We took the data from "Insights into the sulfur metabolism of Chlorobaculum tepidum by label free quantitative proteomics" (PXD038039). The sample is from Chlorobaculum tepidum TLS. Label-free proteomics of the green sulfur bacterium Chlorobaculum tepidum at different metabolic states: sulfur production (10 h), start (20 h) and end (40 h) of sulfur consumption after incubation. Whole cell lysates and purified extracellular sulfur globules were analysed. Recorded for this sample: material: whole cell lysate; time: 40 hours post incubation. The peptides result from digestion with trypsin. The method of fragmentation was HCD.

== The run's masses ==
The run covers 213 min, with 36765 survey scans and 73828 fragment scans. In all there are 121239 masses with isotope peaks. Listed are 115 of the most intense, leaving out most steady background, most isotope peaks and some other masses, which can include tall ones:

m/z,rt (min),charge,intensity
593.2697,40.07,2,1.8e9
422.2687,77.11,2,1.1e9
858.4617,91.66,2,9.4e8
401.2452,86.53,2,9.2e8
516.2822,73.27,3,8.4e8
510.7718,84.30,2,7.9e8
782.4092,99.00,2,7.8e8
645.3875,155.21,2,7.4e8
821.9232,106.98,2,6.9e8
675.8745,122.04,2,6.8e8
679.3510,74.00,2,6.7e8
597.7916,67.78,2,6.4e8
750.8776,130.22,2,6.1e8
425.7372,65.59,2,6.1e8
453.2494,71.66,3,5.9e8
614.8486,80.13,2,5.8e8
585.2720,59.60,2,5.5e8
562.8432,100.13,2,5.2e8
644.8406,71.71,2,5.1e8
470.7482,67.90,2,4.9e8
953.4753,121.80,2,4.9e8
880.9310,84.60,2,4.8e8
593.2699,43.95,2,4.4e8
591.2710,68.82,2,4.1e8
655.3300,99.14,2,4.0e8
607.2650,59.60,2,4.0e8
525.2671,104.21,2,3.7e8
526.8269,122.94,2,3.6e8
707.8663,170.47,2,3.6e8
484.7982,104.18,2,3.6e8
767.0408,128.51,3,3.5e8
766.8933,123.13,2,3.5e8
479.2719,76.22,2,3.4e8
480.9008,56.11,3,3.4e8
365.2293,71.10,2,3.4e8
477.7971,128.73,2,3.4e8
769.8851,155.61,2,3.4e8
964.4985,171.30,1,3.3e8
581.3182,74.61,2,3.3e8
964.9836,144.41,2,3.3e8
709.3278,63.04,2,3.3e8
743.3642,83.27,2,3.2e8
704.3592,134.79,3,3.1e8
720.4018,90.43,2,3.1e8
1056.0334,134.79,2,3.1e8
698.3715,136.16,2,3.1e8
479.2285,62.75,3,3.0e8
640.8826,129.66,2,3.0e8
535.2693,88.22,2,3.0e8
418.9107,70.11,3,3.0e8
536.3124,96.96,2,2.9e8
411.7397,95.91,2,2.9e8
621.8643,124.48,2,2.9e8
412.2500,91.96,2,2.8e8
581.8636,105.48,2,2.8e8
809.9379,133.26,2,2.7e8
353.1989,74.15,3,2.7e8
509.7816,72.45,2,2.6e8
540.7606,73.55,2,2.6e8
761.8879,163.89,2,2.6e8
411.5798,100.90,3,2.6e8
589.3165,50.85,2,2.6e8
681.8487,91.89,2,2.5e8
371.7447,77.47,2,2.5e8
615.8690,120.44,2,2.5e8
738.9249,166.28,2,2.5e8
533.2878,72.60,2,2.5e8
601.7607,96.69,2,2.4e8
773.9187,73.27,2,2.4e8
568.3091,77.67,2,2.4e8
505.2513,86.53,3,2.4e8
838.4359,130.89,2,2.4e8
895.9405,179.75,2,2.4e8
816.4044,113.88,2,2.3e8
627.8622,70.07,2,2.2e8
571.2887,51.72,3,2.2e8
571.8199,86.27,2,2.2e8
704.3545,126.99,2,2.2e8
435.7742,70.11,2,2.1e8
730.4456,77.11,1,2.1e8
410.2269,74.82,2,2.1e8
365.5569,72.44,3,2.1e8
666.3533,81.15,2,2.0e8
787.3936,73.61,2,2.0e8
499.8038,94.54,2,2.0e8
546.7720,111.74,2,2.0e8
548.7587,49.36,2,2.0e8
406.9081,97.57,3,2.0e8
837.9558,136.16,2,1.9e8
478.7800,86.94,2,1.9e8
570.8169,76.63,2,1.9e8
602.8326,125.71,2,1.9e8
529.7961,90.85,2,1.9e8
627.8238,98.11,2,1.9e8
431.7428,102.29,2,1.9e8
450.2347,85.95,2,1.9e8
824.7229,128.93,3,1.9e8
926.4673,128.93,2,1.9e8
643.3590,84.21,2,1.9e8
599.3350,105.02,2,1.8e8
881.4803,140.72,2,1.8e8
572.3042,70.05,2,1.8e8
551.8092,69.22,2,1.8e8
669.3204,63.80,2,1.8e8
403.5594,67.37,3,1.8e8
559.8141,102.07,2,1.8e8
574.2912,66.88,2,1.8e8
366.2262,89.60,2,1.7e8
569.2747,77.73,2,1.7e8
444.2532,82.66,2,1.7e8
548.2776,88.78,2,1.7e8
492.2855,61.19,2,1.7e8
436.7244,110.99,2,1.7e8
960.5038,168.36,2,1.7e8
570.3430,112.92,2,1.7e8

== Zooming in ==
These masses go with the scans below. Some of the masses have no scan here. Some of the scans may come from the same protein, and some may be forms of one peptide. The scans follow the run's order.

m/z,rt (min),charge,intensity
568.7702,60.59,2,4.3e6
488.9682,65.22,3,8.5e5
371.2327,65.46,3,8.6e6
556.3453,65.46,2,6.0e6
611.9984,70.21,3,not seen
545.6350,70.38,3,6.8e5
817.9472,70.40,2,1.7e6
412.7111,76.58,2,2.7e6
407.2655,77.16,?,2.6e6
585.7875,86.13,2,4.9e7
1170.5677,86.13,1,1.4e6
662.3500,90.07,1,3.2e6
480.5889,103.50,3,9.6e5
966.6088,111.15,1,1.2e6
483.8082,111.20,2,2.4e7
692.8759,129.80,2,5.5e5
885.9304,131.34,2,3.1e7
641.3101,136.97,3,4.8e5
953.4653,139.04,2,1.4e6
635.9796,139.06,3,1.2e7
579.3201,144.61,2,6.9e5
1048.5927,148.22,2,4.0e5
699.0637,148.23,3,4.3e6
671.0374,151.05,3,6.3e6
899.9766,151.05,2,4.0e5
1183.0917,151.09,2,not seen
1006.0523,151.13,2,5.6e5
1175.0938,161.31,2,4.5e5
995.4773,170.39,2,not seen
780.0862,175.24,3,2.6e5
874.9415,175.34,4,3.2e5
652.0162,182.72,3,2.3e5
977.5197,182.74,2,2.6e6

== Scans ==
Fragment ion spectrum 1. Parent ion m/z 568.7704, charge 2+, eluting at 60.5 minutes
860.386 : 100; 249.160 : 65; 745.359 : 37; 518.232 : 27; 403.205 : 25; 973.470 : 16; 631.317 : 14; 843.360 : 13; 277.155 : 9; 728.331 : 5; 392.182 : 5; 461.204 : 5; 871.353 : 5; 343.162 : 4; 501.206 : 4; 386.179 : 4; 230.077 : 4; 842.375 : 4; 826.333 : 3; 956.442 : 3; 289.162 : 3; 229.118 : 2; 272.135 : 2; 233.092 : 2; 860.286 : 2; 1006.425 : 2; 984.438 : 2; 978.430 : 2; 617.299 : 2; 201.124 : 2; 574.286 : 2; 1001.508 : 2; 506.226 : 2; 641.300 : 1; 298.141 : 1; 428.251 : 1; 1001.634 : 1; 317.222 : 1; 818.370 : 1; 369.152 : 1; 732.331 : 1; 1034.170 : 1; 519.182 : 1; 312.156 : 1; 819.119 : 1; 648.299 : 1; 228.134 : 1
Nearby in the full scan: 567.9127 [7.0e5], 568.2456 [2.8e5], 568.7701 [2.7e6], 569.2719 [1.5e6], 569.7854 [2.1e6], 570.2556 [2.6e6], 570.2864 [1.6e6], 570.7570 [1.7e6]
Fragment assignments: {"y2 +NR": 289.162, "y3 +N": 403.205, "y4 +D": 518.232, "y5 +L": 631.317, "y6 +N": 745.359, "y7 +D": 860.386, "y8 +L": 973.470, "b2 +YL": 277.155, "b3 +D": 392.182, "b4 +N": 506.226, "y2-17": 272.135, "y3-17": 386.179, "y4-17": 501.206, "y6-17": 728.331, "y7-18": 842.375, "y7-17": 843.360, "y8-17": 956.442, "a2": 249.160, "internal LD-28": 201.124, "internal NL": 228.134, "internal LD": 229.118, "internal DN": 230.077, "internal LDN": 343.162}
Potential peptides: {"YLDNLDNNR": "99%"}
From: Carboxyl-terminal protease (prc, Q8KDJ6)

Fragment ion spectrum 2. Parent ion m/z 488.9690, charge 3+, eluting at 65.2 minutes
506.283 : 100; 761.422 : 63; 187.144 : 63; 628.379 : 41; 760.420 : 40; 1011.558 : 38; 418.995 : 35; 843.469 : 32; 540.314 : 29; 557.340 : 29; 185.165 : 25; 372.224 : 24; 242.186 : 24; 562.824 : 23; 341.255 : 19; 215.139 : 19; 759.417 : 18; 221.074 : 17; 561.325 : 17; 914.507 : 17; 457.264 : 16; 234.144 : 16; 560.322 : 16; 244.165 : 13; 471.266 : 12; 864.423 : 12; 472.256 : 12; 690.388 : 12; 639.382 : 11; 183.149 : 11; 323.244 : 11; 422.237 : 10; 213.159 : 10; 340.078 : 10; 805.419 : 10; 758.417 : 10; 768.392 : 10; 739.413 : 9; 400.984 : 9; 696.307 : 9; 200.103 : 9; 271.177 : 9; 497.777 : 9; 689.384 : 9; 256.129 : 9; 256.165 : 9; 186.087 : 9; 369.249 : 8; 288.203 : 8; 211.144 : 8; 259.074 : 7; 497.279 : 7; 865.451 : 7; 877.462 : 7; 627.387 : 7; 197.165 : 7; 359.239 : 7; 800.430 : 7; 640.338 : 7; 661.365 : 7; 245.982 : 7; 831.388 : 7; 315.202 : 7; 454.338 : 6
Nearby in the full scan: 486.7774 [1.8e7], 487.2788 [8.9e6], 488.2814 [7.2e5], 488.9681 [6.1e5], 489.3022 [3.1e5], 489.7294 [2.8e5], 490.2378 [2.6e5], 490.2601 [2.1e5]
Fragment assignments: {"y3 +PAK": 315.202, "y4 +G": 372.224, "y6 +GK": 557.340, "y7 +A": 628.379, "y9 +SQ": 843.469, "y9^2+": 422.237, "y10 +A": 914.507, "y11 +P": 1011.558, "y11^2+": 506.283, "y12^2+ +L": 562.824, "b2 +LK": 242.186, "b3 +V": 341.255, "b4 +L": 454.338, "y6-17": 540.314, "y8-17": 739.413, "y11-18^2+": 497.279, "b3-18": 323.244, "internal PAS": 256.129, "y11-18^2+ isotope": 497.777}
Potential peptides: {"LKVLPASQAGKGPAK": "99%"}
From: Carboxyl-terminal protease (prc, Q8KDJ6)

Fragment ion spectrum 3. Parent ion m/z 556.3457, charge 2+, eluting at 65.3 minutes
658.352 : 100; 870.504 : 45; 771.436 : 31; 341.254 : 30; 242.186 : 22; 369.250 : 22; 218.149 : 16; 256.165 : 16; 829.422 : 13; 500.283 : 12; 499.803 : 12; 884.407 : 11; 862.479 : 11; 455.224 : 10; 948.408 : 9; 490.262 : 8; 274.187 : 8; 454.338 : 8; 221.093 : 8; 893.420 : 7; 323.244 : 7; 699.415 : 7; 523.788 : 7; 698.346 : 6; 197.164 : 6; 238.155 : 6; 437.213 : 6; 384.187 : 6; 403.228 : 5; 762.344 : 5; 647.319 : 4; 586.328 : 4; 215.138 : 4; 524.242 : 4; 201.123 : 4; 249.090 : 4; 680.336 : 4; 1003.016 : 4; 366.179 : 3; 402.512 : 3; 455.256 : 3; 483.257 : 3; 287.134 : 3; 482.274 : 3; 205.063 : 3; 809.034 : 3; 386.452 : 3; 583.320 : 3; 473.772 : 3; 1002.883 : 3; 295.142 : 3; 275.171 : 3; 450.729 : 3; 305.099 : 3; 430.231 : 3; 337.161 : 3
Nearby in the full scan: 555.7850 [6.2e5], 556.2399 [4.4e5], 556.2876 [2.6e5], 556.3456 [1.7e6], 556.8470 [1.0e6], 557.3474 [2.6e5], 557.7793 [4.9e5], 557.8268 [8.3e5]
Against scan 2, this peptide measures about 353.21 Da lighter. Recurring here: that scan's b2, b3 and b4. Shifted by that mass: that scan's y7 to 275.171 (y3 here), y9 to 490.262 (y5 here), y11 to 658.352 (y7 here).
Fragment assignments: {"y3 +AGK": 275.171, "y4 +Q": 403.228, "y5 +S": 490.262, "y7 +PA": 658.352, "y8 +L": 771.436, "y9 +V": 870.504, "y10^2+ +K": 499.803, "b2 +LK": 242.186, "b3 +V": 341.254, "b4 +L": 454.338, "b3-18": 323.244, "internal ASQ": 287.134, "internal PASQ": 384.187, "internal PASQA": 455.224}
Potential peptides: {"LKVLPASQAGK": "99%"}
From: Carboxyl-terminal protease (prc, Q8KDJ6)

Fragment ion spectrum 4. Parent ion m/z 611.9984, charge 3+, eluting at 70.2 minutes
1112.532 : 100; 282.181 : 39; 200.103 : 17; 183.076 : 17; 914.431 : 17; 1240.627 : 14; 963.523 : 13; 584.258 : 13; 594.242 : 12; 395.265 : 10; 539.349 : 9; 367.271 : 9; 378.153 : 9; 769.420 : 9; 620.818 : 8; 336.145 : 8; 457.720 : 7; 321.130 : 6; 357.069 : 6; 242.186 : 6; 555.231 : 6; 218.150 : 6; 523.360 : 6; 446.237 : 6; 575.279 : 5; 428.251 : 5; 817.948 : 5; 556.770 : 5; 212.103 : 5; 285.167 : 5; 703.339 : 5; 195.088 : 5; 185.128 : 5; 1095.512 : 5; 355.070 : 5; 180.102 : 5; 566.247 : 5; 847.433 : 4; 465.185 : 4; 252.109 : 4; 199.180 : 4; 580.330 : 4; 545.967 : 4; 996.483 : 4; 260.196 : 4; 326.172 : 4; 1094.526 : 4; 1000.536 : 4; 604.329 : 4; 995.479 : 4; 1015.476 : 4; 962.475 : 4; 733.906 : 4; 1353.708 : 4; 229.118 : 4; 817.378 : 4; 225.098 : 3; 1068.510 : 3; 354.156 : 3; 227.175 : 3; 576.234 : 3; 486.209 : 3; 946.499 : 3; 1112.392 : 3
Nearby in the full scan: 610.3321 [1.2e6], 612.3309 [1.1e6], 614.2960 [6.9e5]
Fragment assignments: {"y4": 446.237, "y5 +E": 575.279, "y6 +Q": 703.339, "y7 +N": 817.378, "y8 +P": 914.431, "y8^2+": 457.720, "y9 +T": 1015.476, "y10 +P": 1112.532, "y10^2+": 556.770, "y11 +K": 1240.627, "y11^2+": 620.818, "y12 +L": 1353.708, "y13^2+ +L": 733.906, "y14^2+ +A": 769.420, "y15^2+ +P": 817.948, "b2 +AQ": 200.103, "y10-18": 1094.526, "y10-17": 1095.512, "b2-17": 183.076, "internal AL": 185.128, "internal LL-28": 199.180, "internal PN": 212.103, "internal LL": 227.175, "internal LK": 242.186, "internal PAL": 282.181, "internal PALL": 395.265, "internal PALLK": 523.360}
Potential peptides: {"AQPALLKPTPNQEEAAR": "99%"}
From: Carboxyl-terminal protease (prc, Q8KDJ6)

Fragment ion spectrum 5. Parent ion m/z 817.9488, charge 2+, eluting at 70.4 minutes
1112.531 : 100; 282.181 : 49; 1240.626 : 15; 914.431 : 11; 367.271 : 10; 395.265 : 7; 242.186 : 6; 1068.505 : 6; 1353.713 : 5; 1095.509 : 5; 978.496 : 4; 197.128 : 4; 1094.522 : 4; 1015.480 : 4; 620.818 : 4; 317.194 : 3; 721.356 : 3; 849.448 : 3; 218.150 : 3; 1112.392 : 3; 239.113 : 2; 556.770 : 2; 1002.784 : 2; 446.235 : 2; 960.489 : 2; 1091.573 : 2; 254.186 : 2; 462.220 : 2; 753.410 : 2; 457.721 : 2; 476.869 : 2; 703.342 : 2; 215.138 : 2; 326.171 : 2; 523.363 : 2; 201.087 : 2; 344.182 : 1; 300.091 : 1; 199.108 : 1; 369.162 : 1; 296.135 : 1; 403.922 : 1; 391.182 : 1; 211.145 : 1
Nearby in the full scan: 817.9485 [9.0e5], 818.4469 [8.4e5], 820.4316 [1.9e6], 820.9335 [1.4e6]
Against scan 4, the neutral mass is about 199.09 Da lighter. Recurring here: that scan's y8, y8^2+, y9, y10, y10^2+, y11, y11^2+ and y12.
Fragment assignments: {"y3 +AAR": 317.194, "y4 +E": 446.235, "y6 +QE": 703.342, "y8 +PN": 914.431, "y8^2+": 457.721, "y9 +T": 1015.480, "y10 +P": 1112.531, "y10^2+": 556.770, "y11 +K": 1240.626, "y11^2+": 620.818, "y12 +L": 1353.713, "b3 +PAL": 282.181, "b4 +L": 395.265, "b5 +K": 523.363, "y10-18": 1094.522, "y10-17": 1095.509, "a3": 254.186, "a4": 367.271, "internal PT": 199.108, "internal EA": 201.087, "internal LK": 242.186}
Potential peptides: {"PALLKPTPNQEEAAR": "99%"}
From: Carboxyl-terminal protease (prc, Q8KDJ6)

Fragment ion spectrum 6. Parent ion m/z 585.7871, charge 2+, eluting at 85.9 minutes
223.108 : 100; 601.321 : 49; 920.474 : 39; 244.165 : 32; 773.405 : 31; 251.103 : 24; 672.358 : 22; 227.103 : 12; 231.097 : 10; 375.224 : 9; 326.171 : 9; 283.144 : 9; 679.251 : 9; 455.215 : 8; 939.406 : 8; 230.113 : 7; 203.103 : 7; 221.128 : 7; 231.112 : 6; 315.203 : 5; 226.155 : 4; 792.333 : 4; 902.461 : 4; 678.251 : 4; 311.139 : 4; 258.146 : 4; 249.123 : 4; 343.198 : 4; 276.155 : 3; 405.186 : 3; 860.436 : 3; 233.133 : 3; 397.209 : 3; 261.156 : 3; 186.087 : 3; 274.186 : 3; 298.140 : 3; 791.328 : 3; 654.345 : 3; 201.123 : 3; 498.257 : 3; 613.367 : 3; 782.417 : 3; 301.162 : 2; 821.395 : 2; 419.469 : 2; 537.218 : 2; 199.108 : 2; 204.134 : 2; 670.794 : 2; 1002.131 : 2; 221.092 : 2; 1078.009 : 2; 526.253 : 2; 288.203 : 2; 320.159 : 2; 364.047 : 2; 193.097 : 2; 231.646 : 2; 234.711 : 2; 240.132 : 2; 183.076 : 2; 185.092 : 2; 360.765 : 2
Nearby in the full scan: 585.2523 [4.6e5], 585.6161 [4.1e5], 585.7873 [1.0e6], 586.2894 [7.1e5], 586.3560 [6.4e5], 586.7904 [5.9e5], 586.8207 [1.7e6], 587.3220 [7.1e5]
Fragment assignments: {"y2 +EK": 276.155, "y3 +V": 375.224, "y5 +PE": 601.321, "y5^2+": 301.162, "y6 +A": 672.358, "y7 +T": 773.405, "y8 +F": 920.474, "b2 +SY": 251.103, "y2-18": 258.146, "y6-18": 654.345, "y8-18": 902.461, "a2": 223.108, "internal PE-28": 199.108, "internal FT-28": 221.128, "internal PE": 227.103, "internal FT-18": 231.112, "internal FT": 249.123, "internal YF-28": 283.144, "internal APE": 298.140, "internal YF": 311.139, "internal FTA": 320.159, "internal PEV": 326.171, "internal APEV": 397.209, "internal PEVE": 455.215}
Potential peptides: {"SYFTAPEVEK": "99%"}
From: Carboxyl-terminal protease (prc, Q8KDJ6)

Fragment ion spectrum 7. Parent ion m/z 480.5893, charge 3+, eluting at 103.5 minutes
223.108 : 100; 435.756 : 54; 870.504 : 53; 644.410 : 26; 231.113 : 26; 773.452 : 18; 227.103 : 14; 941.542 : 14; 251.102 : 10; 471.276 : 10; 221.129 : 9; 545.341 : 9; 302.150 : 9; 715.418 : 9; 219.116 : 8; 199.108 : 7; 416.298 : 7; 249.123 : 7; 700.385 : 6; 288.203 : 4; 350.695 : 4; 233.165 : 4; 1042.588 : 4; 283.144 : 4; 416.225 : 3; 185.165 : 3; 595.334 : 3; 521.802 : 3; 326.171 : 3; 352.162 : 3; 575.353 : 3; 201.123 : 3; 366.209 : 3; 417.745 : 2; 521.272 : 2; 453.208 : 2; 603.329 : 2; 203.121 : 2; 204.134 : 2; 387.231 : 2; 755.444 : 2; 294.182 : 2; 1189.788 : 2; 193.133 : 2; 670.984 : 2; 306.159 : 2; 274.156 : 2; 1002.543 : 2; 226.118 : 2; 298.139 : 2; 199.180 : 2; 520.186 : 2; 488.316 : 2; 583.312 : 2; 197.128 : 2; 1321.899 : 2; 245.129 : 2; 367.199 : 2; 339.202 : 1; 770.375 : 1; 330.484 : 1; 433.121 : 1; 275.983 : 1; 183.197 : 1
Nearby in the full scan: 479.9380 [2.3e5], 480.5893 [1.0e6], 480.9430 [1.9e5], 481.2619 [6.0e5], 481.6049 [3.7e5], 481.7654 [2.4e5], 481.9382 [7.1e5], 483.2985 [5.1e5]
Relative to scan 6, this peptide measures about 269.19 Da heavier. Shared peaks include that scan's b2. Moved by the same mass, divided by the ion's charge: that scan's y2 to 545.341 (y4 here), y3 to 644.410 (y5 here), y5 to 870.504 (y7 here), y5^2+ to 435.756 (y7^2+ here), y6 to 941.542 (y8 here).
Fragment assignments: {"y2 +LR": 288.203, "y3 +K": 416.298, "y4 +E": 545.341, "y5 +V": 644.410, "y6 +E": 773.452, "y6^2+": 387.231, "y7 +P": 870.504, "y7^2+": 435.756, "y8 +A": 941.542, "y8^2+": 471.276, "y9 +T": 1042.588, "y9^2+": 521.802, "y10^2+ +F": 595.334, "b2 +SY": 251.102, "y6-18": 755.444, "a2": 223.108, "internal PE-28": 199.108, "internal FT-28": 221.129, "internal PE": 227.103, "internal FT-18": 231.113, "internal FT": 249.123, "internal APE": 298.139, "internal PEV": 326.171, "internal PEVEK": 583.312}
Potential peptides: {"SYFTAPEVEKLR": "99%"}
From: Carboxyl-terminal protease (prc, Q8KDJ6)

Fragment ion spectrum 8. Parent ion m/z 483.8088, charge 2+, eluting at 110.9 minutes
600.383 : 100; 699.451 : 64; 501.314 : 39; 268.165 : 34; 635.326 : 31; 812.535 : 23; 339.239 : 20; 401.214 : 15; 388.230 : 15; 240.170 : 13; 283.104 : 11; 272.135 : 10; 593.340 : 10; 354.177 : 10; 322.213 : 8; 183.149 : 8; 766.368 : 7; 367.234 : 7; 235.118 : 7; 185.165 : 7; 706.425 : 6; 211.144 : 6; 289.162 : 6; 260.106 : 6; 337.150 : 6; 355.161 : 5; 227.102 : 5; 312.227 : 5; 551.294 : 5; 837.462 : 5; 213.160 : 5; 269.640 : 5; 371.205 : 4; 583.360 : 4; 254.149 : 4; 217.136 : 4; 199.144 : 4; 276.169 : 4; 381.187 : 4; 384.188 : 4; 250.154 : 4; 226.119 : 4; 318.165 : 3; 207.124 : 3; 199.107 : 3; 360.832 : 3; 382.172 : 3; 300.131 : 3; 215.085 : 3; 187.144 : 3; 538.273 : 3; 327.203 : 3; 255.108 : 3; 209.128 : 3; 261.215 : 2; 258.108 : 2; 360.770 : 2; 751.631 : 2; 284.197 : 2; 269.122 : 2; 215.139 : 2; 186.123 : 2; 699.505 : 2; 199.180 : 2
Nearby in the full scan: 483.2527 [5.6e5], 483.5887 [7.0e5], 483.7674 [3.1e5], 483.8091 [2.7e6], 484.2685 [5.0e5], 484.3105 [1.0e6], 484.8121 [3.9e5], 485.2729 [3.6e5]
Fragment assignments: {"y2 +NR": 289.162, "y3 +V": 388.230, "y4 +L": 501.314, "y5 +V": 600.383, "y6 +V": 699.451, "y7 +L": 812.535, "b3 +GPL": 268.165, "b4 +V": 367.234, "y2-17": 272.135, "y3-17": 371.205, "y5-17": 583.360, "b3-18": 250.154, "a3": 240.170, "a4": 339.239, "internal PL-28": 183.149, "internal LV-28": 185.165, "internal VV": 199.144, "internal PL": 211.144, "internal LV": 213.160, "internal LVV": 312.227, "internal LVN": 327.203}
Potential peptides: {"GPLVVLVNR": "99%"}
From: Carboxyl-terminal protease (prc, Q8KDJ6)
Another precursor seems to contribute: QGNVLGLMPHPER (3+), giving b3 300.131, y3 401.214, y4 538.273, y5 635.326, y6 766.368

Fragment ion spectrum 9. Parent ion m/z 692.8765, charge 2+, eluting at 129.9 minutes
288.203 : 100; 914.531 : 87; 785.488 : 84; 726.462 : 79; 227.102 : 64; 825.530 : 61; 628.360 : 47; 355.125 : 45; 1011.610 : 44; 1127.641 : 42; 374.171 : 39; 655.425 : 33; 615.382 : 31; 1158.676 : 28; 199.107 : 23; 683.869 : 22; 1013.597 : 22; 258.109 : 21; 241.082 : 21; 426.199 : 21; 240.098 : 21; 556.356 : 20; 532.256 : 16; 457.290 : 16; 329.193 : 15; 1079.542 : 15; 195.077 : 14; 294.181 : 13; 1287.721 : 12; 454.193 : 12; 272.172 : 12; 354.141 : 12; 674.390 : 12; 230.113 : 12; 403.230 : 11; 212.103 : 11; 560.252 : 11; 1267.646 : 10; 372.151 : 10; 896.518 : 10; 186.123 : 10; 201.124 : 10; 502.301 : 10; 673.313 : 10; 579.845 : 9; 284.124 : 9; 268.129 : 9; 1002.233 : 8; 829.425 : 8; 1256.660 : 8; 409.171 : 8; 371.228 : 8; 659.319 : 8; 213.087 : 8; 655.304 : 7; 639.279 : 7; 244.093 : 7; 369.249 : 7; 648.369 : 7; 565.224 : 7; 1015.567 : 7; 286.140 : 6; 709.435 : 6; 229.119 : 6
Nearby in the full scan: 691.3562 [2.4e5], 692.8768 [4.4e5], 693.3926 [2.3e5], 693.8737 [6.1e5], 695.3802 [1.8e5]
Fragment assignments: {"y2 +LR": 288.203, "y3 +D": 403.230, "y4 +V": 502.301, "y5 +I": 615.382, "y7 +GI": 785.488, "y8 +E": 914.531, "y9 +V": 1013.597, "y10 +N": 1127.641, "b2 +QE": 258.109, "b3 +N": 372.151, "y8-18": 896.518, "b2-18": 240.098, "b2-17": 241.082, "b3-18": 354.141, "b3-17": 355.125, "b4-17": 454.193, "b6-18": 639.279, "b10-18": 1079.542, "a2": 230.113, "p-18^2+": 683.869, "internal VE-28": 201.124, "internal VE": 229.119, "internal EN": 244.093, "internal VEG-18": 268.129, "internal VEG": 286.140}
Potential peptides: {"QENVEGIIVDLR": "99%"}
From: Carboxyl-terminal protease (prc, Q8KDJ6)

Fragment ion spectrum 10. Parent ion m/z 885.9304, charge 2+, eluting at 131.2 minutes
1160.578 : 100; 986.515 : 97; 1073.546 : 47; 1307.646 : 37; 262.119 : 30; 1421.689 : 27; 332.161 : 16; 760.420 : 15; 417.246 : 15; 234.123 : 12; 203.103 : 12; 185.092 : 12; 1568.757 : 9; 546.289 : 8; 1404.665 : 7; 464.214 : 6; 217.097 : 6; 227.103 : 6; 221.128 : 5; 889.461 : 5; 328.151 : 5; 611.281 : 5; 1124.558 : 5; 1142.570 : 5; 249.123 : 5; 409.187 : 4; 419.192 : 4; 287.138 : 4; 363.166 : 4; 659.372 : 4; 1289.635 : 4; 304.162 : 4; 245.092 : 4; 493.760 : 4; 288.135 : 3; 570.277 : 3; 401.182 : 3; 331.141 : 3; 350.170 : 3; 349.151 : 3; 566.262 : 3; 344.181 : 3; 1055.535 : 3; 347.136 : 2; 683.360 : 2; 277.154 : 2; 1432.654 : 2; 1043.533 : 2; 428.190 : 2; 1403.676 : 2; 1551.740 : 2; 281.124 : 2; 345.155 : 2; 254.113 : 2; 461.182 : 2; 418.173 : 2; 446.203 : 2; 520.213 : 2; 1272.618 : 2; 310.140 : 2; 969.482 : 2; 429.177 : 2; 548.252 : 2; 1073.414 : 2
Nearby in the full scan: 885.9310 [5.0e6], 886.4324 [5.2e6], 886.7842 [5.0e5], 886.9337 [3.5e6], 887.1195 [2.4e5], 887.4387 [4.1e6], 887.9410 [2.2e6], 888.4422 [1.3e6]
Fragment assignments: {"y2 +ER": 304.162, "y3 +L": 417.246, "y4 +E": 546.289, "y5 +L": 659.372, "y6 +T": 760.420, "y7 +E": 889.461, "y8 +P": 986.515, "y8^2+": 493.760, "y9 +S": 1073.546, "y10 +S": 1160.578, "y11 +F": 1307.646, "y12 +N": 1421.689, "y13 +F": 1568.757, "b2 +TT": 203.103, "b3 +F": 350.170, "b4 +N": 464.214, "b5 +F": 611.281, "y2-17": 287.138, "y8-17": 969.482, "y9-18": 1055.535, "y10-18": 1142.570, "y11-18": 1289.635, "y12-18": 1403.676, "y12-17": 1404.665, "y13-17": 1551.740, "b2-18": 185.092, "b3-18": 332.161, "b4-18": 446.203, "internal TF-28": 221.128, "internal PE": 227.103, "internal FN-28": 234.123, "internal TF": 249.123, "internal FN": 262.119, "internal PET-18": 310.140, "internal PET": 328.151, "internal NFS-18": 331.141, "internal ETL": 344.181, "internal TFN-18": 345.155, "internal NFS": 349.151, "internal TFN": 363.166, "internal FNF": 409.187, "internal FSSP": 419.192, "internal PETLE": 570.277, "internal PETLEL": 683.360}
Potential peptides: {"TTFNFSSPETLELER": "99%"}
From: Carboxyl-terminal protease (prc, Q8KDJ6)

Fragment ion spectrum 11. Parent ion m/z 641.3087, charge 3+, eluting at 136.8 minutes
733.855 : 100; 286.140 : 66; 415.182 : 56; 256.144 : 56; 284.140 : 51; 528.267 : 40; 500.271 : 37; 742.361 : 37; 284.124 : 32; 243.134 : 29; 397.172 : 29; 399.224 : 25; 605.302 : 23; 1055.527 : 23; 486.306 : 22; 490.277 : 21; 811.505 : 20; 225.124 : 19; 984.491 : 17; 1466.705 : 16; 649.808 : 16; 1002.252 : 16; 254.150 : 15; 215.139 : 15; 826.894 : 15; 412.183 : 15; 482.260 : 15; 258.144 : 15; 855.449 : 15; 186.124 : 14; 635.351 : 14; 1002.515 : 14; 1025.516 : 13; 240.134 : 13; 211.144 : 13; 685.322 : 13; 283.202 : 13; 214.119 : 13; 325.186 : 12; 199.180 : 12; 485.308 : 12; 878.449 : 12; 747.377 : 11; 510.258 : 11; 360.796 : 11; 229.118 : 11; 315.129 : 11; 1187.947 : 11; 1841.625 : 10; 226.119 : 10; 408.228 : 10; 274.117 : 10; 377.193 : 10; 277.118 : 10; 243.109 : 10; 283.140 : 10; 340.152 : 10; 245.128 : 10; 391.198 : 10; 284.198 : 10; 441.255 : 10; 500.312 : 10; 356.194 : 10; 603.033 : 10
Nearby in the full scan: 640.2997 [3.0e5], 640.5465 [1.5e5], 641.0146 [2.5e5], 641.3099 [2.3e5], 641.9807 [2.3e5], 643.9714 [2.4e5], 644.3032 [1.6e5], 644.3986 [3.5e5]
Fragment assignments: {"y2 +W(ox)R": 377.193, "y3 +L": 490.277, "y4 +D": 605.302, "y5 +H": 742.361, "y6 +L": 855.449, "y7 +E": 984.491, "y8 +A": 1055.527, "y8^2+": 528.267, "y10^2+ +NE": 649.808, "y11^2+ +A": 685.322, "y12 +P": 1466.705, "y12^2+": 733.855, "y13^2+ +W": 826.894, "internal PAN": 283.140, "internal ANE": 315.129, "internal PANE": 412.183}
Potential peptides: {"TAPWPANEAELHDLW(ox)R": "75%"}
From: Carboxyl-terminal protease (prc, Q8KDJ6), if the peptide is right

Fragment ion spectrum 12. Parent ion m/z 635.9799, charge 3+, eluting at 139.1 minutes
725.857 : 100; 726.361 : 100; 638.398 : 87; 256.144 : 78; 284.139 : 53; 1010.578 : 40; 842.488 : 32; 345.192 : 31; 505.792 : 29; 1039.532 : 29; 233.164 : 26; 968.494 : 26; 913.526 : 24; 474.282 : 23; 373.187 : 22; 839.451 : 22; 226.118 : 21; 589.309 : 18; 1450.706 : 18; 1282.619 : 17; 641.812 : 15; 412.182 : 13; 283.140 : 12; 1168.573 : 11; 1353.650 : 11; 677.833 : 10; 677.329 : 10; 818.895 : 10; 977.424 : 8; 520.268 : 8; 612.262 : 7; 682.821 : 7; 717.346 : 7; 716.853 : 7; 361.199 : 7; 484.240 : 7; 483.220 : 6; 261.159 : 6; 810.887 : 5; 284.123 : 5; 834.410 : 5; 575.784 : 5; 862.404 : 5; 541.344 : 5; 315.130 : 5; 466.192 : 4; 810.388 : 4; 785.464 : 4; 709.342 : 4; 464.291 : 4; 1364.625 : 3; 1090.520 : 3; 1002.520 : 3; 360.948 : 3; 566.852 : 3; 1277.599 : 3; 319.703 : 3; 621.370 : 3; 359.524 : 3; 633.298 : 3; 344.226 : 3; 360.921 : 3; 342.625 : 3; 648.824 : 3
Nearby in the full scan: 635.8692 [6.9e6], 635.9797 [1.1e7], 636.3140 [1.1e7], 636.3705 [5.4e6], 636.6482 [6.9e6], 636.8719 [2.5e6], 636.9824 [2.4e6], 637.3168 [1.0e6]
Fragment assignments: {"y2 +WR": 361.199, "y3 +L": 474.282, "y4 +D": 589.309, "y5 +H": 726.361, "y6 +L": 839.451, "y7 +E": 968.494, "y8 +A": 1039.532, "y8^2+": 520.268, "y9 +E": 1168.573, "y10 +N": 1282.619, "y10^2+": 641.812, "y11 +A": 1353.650, "y11^2+": 677.329, "y12 +P": 1450.706, "y12^2+": 725.857, "y13^2+ +W": 818.895, "y5-17": 709.342, "y9-18^2+": 575.784, "y10-17^2+": 633.298, "y12-18^2+": 716.853, "y12-17^2+": 717.346, "y13-17^2+": 810.388, "internal PW-28": 256.144, "internal PAN": 283.140, "internal PW": 284.139, "internal ANE": 315.130, "internal PANE": 412.182, "internal PANEA": 483.220, "internal PANEAE": 612.262, "y11^2+ isotope": 677.833, "y13-17^2+ isotope": 810.887}
Potential peptides: {"TAPWPANEAELHDLWR": "99%"}
From: Carboxyl-terminal protease (prc, Q8KDJ6)
Another precursor seems to contribute: FIPAGFPGPIVR (2+), giving b2 261.159, y5 541.344, y6 638.398, y7 785.464, y8 842.488, y9 913.526, y10 1010.578

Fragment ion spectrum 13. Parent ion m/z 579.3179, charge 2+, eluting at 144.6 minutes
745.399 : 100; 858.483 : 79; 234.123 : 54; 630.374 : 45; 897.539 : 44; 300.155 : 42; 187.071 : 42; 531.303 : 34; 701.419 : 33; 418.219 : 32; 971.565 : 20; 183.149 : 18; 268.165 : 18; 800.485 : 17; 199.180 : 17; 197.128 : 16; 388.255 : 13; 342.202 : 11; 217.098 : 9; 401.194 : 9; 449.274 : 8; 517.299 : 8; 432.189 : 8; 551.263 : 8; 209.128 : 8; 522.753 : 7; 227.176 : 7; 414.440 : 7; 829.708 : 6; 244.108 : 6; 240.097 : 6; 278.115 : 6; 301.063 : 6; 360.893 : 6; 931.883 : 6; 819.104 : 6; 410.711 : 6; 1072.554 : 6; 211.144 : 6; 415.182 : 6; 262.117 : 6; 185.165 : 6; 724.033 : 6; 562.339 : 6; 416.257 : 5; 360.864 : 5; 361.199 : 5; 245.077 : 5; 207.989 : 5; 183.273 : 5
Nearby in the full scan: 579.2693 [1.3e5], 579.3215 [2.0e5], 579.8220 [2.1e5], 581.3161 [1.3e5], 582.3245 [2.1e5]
Fragment assignments: {"y2 +WR": 361.199, "y3 +G": 418.219, "y4 +I": 531.303, "y5 +V": 630.374, "y6 +D": 745.399, "y7 +I": 858.483, "y8 +I": 971.565, "b2 +GE": 187.071, "b3 +I": 300.155, "y3-17": 401.194, "internal II-28": 199.180, "internal II": 227.176, "internal GW": 244.108, "internal IID": 342.202}
Potential peptides: {"GEIIDVIGWR": "99%"}
From: Carboxyl-terminal protease (prc, Q8KDJ6)

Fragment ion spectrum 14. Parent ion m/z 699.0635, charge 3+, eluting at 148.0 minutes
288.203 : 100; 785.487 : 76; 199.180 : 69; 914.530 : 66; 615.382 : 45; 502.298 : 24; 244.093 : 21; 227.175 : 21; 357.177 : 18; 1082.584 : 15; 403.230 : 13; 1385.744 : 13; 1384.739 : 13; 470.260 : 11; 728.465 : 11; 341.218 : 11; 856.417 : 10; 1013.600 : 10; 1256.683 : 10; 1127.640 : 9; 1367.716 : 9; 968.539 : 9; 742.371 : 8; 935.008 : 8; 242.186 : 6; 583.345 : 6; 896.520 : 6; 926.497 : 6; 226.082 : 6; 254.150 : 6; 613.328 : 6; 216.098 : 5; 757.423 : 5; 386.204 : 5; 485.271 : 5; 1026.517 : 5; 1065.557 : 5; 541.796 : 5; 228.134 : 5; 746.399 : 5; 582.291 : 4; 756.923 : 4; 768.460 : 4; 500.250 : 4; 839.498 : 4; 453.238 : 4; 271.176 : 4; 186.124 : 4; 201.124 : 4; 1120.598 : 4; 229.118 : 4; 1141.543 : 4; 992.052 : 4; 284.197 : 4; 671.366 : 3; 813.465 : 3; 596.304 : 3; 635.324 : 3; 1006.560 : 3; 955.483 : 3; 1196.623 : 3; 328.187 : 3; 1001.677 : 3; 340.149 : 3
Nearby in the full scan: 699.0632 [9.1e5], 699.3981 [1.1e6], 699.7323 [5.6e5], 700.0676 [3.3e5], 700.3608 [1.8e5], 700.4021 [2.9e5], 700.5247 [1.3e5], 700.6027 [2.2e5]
Against scan 9, this peptide measures about 710.43 Da heavier. Shared peaks include scan 9's y2, y3, y4, y5, y7, y8, y9 and y10. Shifted by that mass: scan 9's b2 to 968.539 (b8 here), b3 to 1082.584 (b9 here).
Fragment assignments: {"y2 +LR": 288.203, "y3 +D": 403.230, "y4 +V": 502.298, "y5 +I": 615.382, "y6 +I": 728.465, "y7 +G": 785.487, "y8 +E": 914.530, "y9 +V": 1013.600, "y10 +N": 1127.640, "y11 +E": 1256.683, "y12 +Q": 1384.739, "y13^2+ +K": 756.923, "y14^2+ +L": 813.465, "y16^2+ +NE": 935.008, "b2 +II": 227.175, "b3 +N": 341.218, "b4 +E": 470.260, "b5 +L": 583.345, "b7 +KQ": 839.498, "b8 +E": 968.539, "b9 +N": 1082.584, "b9^2+": 541.796, "b12 +VEG": 1367.716, "y2-17": 271.176, "y3-17": 386.204, "y4-17": 485.271, "y7-17": 768.460, "y8-18": 896.520, "y16-17^2+": 926.497, "b4-17": 453.238, "b9-17": 1065.557, "a2": 199.180, "internal VE-28": 201.124, "internal NE-28": 216.098, "internal NE-18": 226.082, "internal IN": 228.134, "internal VE": 229.118, "internal LK": 242.186, "internal NE": 244.093, "internal GII": 284.197, "internal IVD": 328.187, "internal INE": 357.177, "y13^2+ isotope": 757.423, "y12 isotope": 1385.744}
Potential peptides: {"IINELKQENVEGIIVDLR": "99%"}
From: Carboxyl-terminal protease (prc, Q8KDJ6)

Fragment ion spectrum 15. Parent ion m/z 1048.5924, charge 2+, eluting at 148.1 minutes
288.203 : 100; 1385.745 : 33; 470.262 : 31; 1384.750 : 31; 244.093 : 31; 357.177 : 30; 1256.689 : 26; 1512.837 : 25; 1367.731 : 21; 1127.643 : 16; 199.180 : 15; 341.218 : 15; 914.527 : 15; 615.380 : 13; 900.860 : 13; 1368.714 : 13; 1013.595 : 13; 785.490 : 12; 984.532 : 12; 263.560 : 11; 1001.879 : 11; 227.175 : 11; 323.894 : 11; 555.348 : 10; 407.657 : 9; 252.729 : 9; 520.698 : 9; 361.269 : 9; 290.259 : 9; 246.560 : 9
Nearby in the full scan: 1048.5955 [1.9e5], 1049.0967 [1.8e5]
Fragment assignments: {"y2 +LR": 288.203, "y5 +IVD": 615.380, "y7 +GI": 785.490, "y8 +E": 914.527, "y9 +V": 1013.595, "y10 +N": 1127.643, "y11 +E": 1256.689, "y12 +Q": 1384.750, "y13 +K": 1512.837, "b2 +II": 227.175, "b3 +N": 341.218, "b4 +E": 470.262, "b12": 1367.731, "a2": 199.180, "internal NE": 244.093, "internal INE": 357.177, "y12 isotope": 1385.745}
Potential peptides: {"IINELKQENVEGIIVDLR via the M+1 peak": "99%"}
From: Carboxyl-terminal protease (prc, Q8KDJ6)

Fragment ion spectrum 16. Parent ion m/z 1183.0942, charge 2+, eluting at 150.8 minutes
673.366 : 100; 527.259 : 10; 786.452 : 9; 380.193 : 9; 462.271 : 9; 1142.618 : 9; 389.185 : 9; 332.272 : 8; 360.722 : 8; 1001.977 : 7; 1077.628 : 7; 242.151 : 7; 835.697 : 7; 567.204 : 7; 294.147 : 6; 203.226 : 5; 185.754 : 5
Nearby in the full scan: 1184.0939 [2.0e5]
Fragment assignments: {"y4": 462.271, "y7 +PGG": 673.366, "y8 +I": 786.452, "y11 +NEI": 1142.618, "b2 +LQ": 242.151, "b3 +M(ox)": 389.185, "internal PGGPA": 380.193, "internal PGGPAF": 527.259}
Potential peptides: {"LQM(ox)ENEYTVVNEIIPGGPAFK": "90%"}
From: Carboxyl-terminal protease (prc, Q8KDJ6)

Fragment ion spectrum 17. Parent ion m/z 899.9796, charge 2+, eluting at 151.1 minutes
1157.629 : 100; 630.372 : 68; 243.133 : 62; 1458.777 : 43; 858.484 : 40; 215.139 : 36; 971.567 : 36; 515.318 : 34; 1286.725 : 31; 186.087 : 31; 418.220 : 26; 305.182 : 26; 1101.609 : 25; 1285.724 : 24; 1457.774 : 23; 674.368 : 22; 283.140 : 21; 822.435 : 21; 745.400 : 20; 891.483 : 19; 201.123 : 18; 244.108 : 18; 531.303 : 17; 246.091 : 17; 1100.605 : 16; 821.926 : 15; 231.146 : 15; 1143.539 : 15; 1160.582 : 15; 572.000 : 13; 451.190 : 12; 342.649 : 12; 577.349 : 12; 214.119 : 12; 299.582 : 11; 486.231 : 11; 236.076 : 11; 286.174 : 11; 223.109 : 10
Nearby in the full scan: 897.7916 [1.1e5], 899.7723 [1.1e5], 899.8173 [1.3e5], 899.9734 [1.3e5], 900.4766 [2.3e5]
Against scan 13, the neutral mass is about 641.32 Da heavier. The peaks in common include scan 13's y3, y4, y5, y6, y7 and y8.
Fragment assignments: {"y3 +GWR": 418.220, "y4 +I": 531.303, "y5 +V": 630.372, "y6 +D": 745.400, "y7 +I": 858.484, "y8 +I": 971.567, "y9 +E": 1100.605, "y10 +G": 1157.629, "y11 +K": 1285.724, "y13 +GD": 1457.774, "y15^2+ +GQ": 821.926, "b3 +GVG": 214.119, "internal GQ": 186.087, "internal EI-28": 215.139, "internal EI": 243.133, "internal GW": 244.108, "y15^2+ isotope": 822.435, "y11 isotope": 1286.725}
Potential peptides: {"GVGQGDKGEIIDVIGWR": "99%"}
From: Carboxyl-terminal protease (prc, Q8KDJ6)

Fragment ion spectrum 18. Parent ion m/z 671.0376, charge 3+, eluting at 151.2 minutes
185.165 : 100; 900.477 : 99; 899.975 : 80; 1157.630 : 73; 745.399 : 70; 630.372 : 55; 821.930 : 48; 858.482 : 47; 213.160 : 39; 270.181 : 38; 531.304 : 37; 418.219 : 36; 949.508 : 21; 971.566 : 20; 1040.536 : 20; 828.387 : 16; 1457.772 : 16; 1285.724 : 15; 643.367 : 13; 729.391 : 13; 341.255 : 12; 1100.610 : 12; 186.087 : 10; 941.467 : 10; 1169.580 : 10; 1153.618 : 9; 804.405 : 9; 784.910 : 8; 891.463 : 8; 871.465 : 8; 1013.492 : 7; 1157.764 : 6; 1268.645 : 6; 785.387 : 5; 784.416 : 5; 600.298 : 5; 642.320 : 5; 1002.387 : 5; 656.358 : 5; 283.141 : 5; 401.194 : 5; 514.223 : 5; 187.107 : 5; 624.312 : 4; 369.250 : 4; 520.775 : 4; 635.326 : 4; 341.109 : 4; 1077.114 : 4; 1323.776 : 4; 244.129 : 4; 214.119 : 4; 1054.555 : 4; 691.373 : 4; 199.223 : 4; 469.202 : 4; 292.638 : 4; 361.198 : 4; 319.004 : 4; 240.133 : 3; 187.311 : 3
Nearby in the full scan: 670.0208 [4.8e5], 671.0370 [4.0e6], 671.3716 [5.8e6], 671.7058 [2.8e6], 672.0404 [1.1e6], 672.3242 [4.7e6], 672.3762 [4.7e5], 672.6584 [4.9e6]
Relative to scan 17, the neutral mass is about 212.15 Da heavier. The two peak together, so the shorter may have broken off the longer in the ion source. Recurring here: scan 17's y6, y7, y8, y9, y10, y11, y13 and y15^2+.
Fragment assignments: {"y2 +WR": 361.198, "y3 +G": 418.219, "y4 +I": 531.304, "y5 +V": 630.372, "y6 +D": 745.399, "y7 +I": 858.482, "y8 +I": 971.566, "y9 +E": 1100.610, "y10 +G": 1157.630, "y11 +K": 1285.724, "y11^2+": 643.367, "y13 +GD": 1457.772, "y13^2+": 729.391, "y15^2+ +GQ": 821.930, "y16^2+ +V": 871.465, "y17^2+ +G": 899.975, "y18^2+ +V": 949.508, "b2 +IV": 213.160, "b3 +G": 270.181, "b4 +V": 369.250, "b11": 1040.536, "b11^2+": 520.775, "b12 +I": 1153.618, "b14^2+ +ID": 691.373, "y3-17": 401.194, "y14-18^2+": 784.416, "y14-17^2+": 784.910, "y17-17^2+": 891.463, "a2": 185.165, "a4": 341.255, "internal GQ": 186.087, "internal GVG": 214.119, "internal DK": 244.129, "y17^2+ isotope": 900.477}
Potential peptides: {"IVGVGQGDKGEIIDVIGWR": "99%"}
From: Carboxyl-terminal protease (prc, Q8KDJ6)

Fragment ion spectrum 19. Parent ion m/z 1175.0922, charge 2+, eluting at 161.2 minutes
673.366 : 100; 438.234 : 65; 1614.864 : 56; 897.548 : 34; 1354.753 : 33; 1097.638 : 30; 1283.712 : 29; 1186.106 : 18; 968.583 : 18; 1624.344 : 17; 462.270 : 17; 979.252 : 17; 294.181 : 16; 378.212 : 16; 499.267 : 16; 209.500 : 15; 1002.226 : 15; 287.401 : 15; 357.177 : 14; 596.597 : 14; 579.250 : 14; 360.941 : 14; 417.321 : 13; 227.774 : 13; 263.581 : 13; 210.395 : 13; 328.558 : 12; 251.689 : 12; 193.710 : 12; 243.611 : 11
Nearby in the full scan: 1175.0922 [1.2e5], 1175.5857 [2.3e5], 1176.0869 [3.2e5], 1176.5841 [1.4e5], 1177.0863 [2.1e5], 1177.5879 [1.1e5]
Fragment assignments: {"y2 +FK": 294.181, "y4 +PA": 462.270, "y7 +PGG": 673.366}
Potential peptides: {"LQMENEYTVVNEIIPGGPAFK": "60%"}
From: Carboxyl-terminal protease (prc, Q8KDJ6), if the peptide is right

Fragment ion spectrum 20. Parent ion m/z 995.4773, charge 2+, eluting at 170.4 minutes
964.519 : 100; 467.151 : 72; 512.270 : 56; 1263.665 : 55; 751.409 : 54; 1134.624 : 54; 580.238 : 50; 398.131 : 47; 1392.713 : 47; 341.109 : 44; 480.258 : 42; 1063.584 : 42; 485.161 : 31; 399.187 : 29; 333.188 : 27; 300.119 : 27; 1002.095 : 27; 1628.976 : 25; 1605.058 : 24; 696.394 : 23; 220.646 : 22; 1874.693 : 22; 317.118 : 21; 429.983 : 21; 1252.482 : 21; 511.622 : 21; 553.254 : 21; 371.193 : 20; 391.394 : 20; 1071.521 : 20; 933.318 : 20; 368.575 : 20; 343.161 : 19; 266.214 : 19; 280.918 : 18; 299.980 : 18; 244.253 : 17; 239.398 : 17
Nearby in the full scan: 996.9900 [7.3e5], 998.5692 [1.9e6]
Fragment assignments: {"y3 +TGR": 333.188, "y4 +F": 480.258, "y7 +TGL": 751.409, "y9 +NV": 964.519, "y10 +V": 1063.584, "y11 +A": 1134.624, "y12 +E": 1263.665, "y13 +E": 1392.713, "b4": 341.109, "b5 +G": 398.131, "b6 +S": 485.161, "b6-18": 467.151, "b7-18": 580.238}
Potential peptides: {"EN(-nh3)GGGSLEEAVNVTGLFTGR": "70%"}
From: Carboxyl-terminal protease (prc, Q8KDJ6), if the peptide is right

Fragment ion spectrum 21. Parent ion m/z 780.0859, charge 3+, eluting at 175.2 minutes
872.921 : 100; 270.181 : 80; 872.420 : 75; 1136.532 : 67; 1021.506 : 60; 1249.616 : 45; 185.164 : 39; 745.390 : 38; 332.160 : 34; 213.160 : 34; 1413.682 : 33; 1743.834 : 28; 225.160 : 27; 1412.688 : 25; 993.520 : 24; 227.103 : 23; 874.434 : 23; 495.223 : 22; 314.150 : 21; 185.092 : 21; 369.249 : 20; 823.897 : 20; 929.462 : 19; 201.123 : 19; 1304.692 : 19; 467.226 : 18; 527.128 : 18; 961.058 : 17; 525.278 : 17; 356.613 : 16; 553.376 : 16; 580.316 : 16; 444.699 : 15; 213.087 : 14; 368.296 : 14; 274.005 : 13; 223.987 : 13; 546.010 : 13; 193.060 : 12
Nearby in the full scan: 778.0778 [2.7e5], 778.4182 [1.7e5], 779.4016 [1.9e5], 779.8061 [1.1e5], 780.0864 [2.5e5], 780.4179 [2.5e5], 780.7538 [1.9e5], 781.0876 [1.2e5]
Fragment assignments: {"y6": 745.390, "y7 +E": 874.434, "y8 +F": 1021.506, "y9 +D": 1136.532, "y10 +L": 1249.616, "y11 +Y": 1412.688, "y13^2+ +SF": 823.897, "y14 +P": 1743.834, "y14^2+": 872.420, "b3 +IGV": 270.181, "internal PS": 185.092, "internal VI-28": 185.164, "internal VI": 213.160, "internal PSF-18": 314.150, "internal PSF": 332.160, "internal GVIV": 369.249, "internal PSFY": 495.223, "y14^2+ isotope": 872.921, "y11 isotope": 1413.682}
Potential peptides: {"IGVIVLPSFYLDFEGERQQK": "90%"}
From: Carboxyl-terminal protease (prc, Q8KDJ6)

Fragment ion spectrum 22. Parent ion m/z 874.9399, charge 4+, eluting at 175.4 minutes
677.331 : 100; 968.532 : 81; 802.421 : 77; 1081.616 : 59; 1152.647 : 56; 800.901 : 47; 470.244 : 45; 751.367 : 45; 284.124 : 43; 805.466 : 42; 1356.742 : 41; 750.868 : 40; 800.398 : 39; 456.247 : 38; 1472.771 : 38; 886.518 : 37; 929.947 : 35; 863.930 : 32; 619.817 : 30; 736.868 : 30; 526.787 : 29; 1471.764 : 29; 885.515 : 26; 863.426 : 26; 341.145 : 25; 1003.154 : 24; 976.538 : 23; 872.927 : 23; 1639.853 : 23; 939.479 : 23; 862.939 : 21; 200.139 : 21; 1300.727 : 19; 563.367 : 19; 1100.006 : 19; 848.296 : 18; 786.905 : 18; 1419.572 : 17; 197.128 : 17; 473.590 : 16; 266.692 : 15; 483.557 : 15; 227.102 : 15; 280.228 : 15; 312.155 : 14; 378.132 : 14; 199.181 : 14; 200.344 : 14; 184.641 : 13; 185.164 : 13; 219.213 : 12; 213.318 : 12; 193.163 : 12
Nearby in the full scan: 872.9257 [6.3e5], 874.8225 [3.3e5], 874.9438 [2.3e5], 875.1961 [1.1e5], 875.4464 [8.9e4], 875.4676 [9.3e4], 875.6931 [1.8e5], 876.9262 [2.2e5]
Fragment assignments: {"y4": 563.367, "y6 +NQ": 805.466, "y7 +Y": 968.532, "y8 +I": 1081.616, "y9 +A": 1152.647, "y11 +GF": 1356.742, "y12 +D": 1471.764, "y14 +PA": 1639.853, "b7": 802.421, "b8 +H": 939.479, "b8^2+": 470.244, "b9^2+ +L": 526.787, "b11^2+ +AD": 619.817, "b12^2+ +D": 677.331, "b13^2+ +F": 750.868, "b14^2+ +V": 800.398, "y3-17^2+": 200.139, "b16-18^2+": 863.426, "internal PAD": 284.124, "internal PADG": 341.145, "internal DDF": 378.132, "b13^2+ isotope": 751.367, "b14^2+ isotope": 800.901, "b16-18^2+ isotope": 863.930, "y12 isotope": 1472.771}
Potential peptides: {"LRQEFGAHLADDFVSGNPADGFAIYNQFLKR": "99%"}
From: Carboxyl-terminal protease (prc, Q8KDJ6)

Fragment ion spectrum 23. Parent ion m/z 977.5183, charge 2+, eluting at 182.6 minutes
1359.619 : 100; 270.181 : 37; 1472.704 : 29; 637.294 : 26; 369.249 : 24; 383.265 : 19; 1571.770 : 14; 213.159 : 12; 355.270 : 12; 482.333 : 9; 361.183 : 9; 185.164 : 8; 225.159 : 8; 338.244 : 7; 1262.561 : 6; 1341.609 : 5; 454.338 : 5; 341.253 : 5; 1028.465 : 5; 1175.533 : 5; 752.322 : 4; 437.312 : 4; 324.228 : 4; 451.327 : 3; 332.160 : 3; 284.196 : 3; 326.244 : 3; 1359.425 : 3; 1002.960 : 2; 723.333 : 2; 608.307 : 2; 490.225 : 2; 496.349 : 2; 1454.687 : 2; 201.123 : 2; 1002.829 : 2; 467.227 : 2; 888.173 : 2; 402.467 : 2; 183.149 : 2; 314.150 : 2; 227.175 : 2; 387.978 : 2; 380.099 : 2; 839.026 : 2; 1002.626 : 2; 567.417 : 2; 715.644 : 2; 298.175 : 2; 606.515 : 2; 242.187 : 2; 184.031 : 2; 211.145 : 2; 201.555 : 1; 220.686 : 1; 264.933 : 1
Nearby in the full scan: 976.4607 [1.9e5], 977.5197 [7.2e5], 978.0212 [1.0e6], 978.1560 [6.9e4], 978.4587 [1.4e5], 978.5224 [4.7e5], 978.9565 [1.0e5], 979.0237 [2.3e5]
Compared with scan 21, this peptide measures about 384.21 Da lighter. The peaks in common include scan 21's b3. Shifted by that mass: that scan's y6 to 361.183 (y3 here), y7 to 490.225 (y4 here), y8 to 637.294 (y5 here), y9 to 752.322 (y6 here), y11 to 1028.465 (y8 here).
Fragment assignments: {"y3 +GER": 361.183, "y4 +E": 490.225, "y5 +F": 637.294, "y6 +D": 752.322, "y8 +YL": 1028.465, "y9 +F": 1175.533, "y10 +S": 1262.561, "y11 +P": 1359.619, "y12 +L": 1472.704, "y13 +V": 1571.770, "b3 +IGV": 270.181, "b4 +I": 383.265, "b5 +V": 482.333, "y11-18": 1341.609, "y12-18": 1454.687, "a3": 242.187, "a4": 355.270, "a5": 454.338, "internal LP-28": 183.149, "internal VI-28": 185.164, "internal LP": 211.145, "internal VI": 213.159, "internal LPS": 298.175, "internal PSF-18": 314.150, "internal IVL": 326.244, "internal PSF": 332.160, "internal GVIV": 369.249, "internal PSFYL": 608.307, "internal PSFYLD": 723.333}
Potential peptides: {"IGVIVLPSFYLDFEGER": "99%"}
From: Carboxyl-terminal protease (prc, Q8KDJ6)

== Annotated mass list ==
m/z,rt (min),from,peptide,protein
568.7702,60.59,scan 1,YLDNLDNNR,prc
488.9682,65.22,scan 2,LKVLPASQAGKGPAK,prc
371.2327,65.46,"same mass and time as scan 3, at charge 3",LKVLPASQAGK,prc
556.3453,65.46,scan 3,LKVLPASQAGK,prc
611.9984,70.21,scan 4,AQPALLKPTPNQEEAAR,prc
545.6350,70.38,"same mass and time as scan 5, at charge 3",PALLKPTPNQEEAAR,prc
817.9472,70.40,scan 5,PALLKPTPNQEEAAR,prc
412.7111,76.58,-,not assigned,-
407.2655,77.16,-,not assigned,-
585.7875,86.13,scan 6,SYFTAPEVEK,prc
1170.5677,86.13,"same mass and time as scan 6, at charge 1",SYFTAPEVEK,prc
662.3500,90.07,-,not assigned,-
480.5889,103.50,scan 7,SYFTAPEVEKLR,prc
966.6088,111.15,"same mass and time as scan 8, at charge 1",GPLVVLVNR,prc
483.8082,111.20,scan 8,GPLVVLVNR,prc
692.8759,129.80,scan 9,QENVEGIIVDLR,prc
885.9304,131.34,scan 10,TTFNFSSPETLELER,prc
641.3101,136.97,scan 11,TAPWPANEAELHDLW(ox)R (uncertain),"prc, if the peptide is right"
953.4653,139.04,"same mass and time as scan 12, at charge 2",TAPWPANEAELHDLWR,prc
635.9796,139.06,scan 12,TAPWPANEAELHDLWR,prc
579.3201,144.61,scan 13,GEIIDVIGWR,prc
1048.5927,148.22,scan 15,IINELKQENVEGIIVDLR via the M+1 peak,prc
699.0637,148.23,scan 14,IINELKQENVEGIIVDLR,prc
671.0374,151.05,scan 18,IVGVGQGDKGEIIDVIGWR,prc
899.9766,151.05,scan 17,GVGQGDKGEIIDVIGWR,prc
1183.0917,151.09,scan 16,LQM(ox)ENEYTVVNEIIPGGPAFK,prc
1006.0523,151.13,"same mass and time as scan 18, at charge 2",IVGVGQGDKGEIIDVIGWR,prc
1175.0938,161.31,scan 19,LQMENEYTVVNEIIPGGPAFK (uncertain),"prc, if the peptide is right"
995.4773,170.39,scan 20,EN(-nh3)GGGSLEEAVNVTGLFTGR (uncertain),"prc, if the peptide is right"
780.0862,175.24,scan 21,IGVIVLPSFYLDFEGERQQK,prc
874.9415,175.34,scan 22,LRQEFGAHLADDFVSGNPADGFAIYNQFLKR,prc
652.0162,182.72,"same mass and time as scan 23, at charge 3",IGVIVLPSFYLDFEGER,prc
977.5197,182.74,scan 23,IGVIVLPSFYLDFEGER,prc

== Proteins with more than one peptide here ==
- Scans 1, 2, 3, 4, 5, 6, 7, 8, 9, 10, 12, 13, 14, 15, 16, 17, 18, 21, 22 and 23: 19 peptides of Carboxyl-terminal protease (prc, Q8KDJ6). These scans cover residues 8-24, 52-101, 116-130, 133-148, 233-253, 263-281, 299-313, 341-360, 373-390 and 437-445 of its 675 residues. Scans 11, 19 and 20 may belong here too.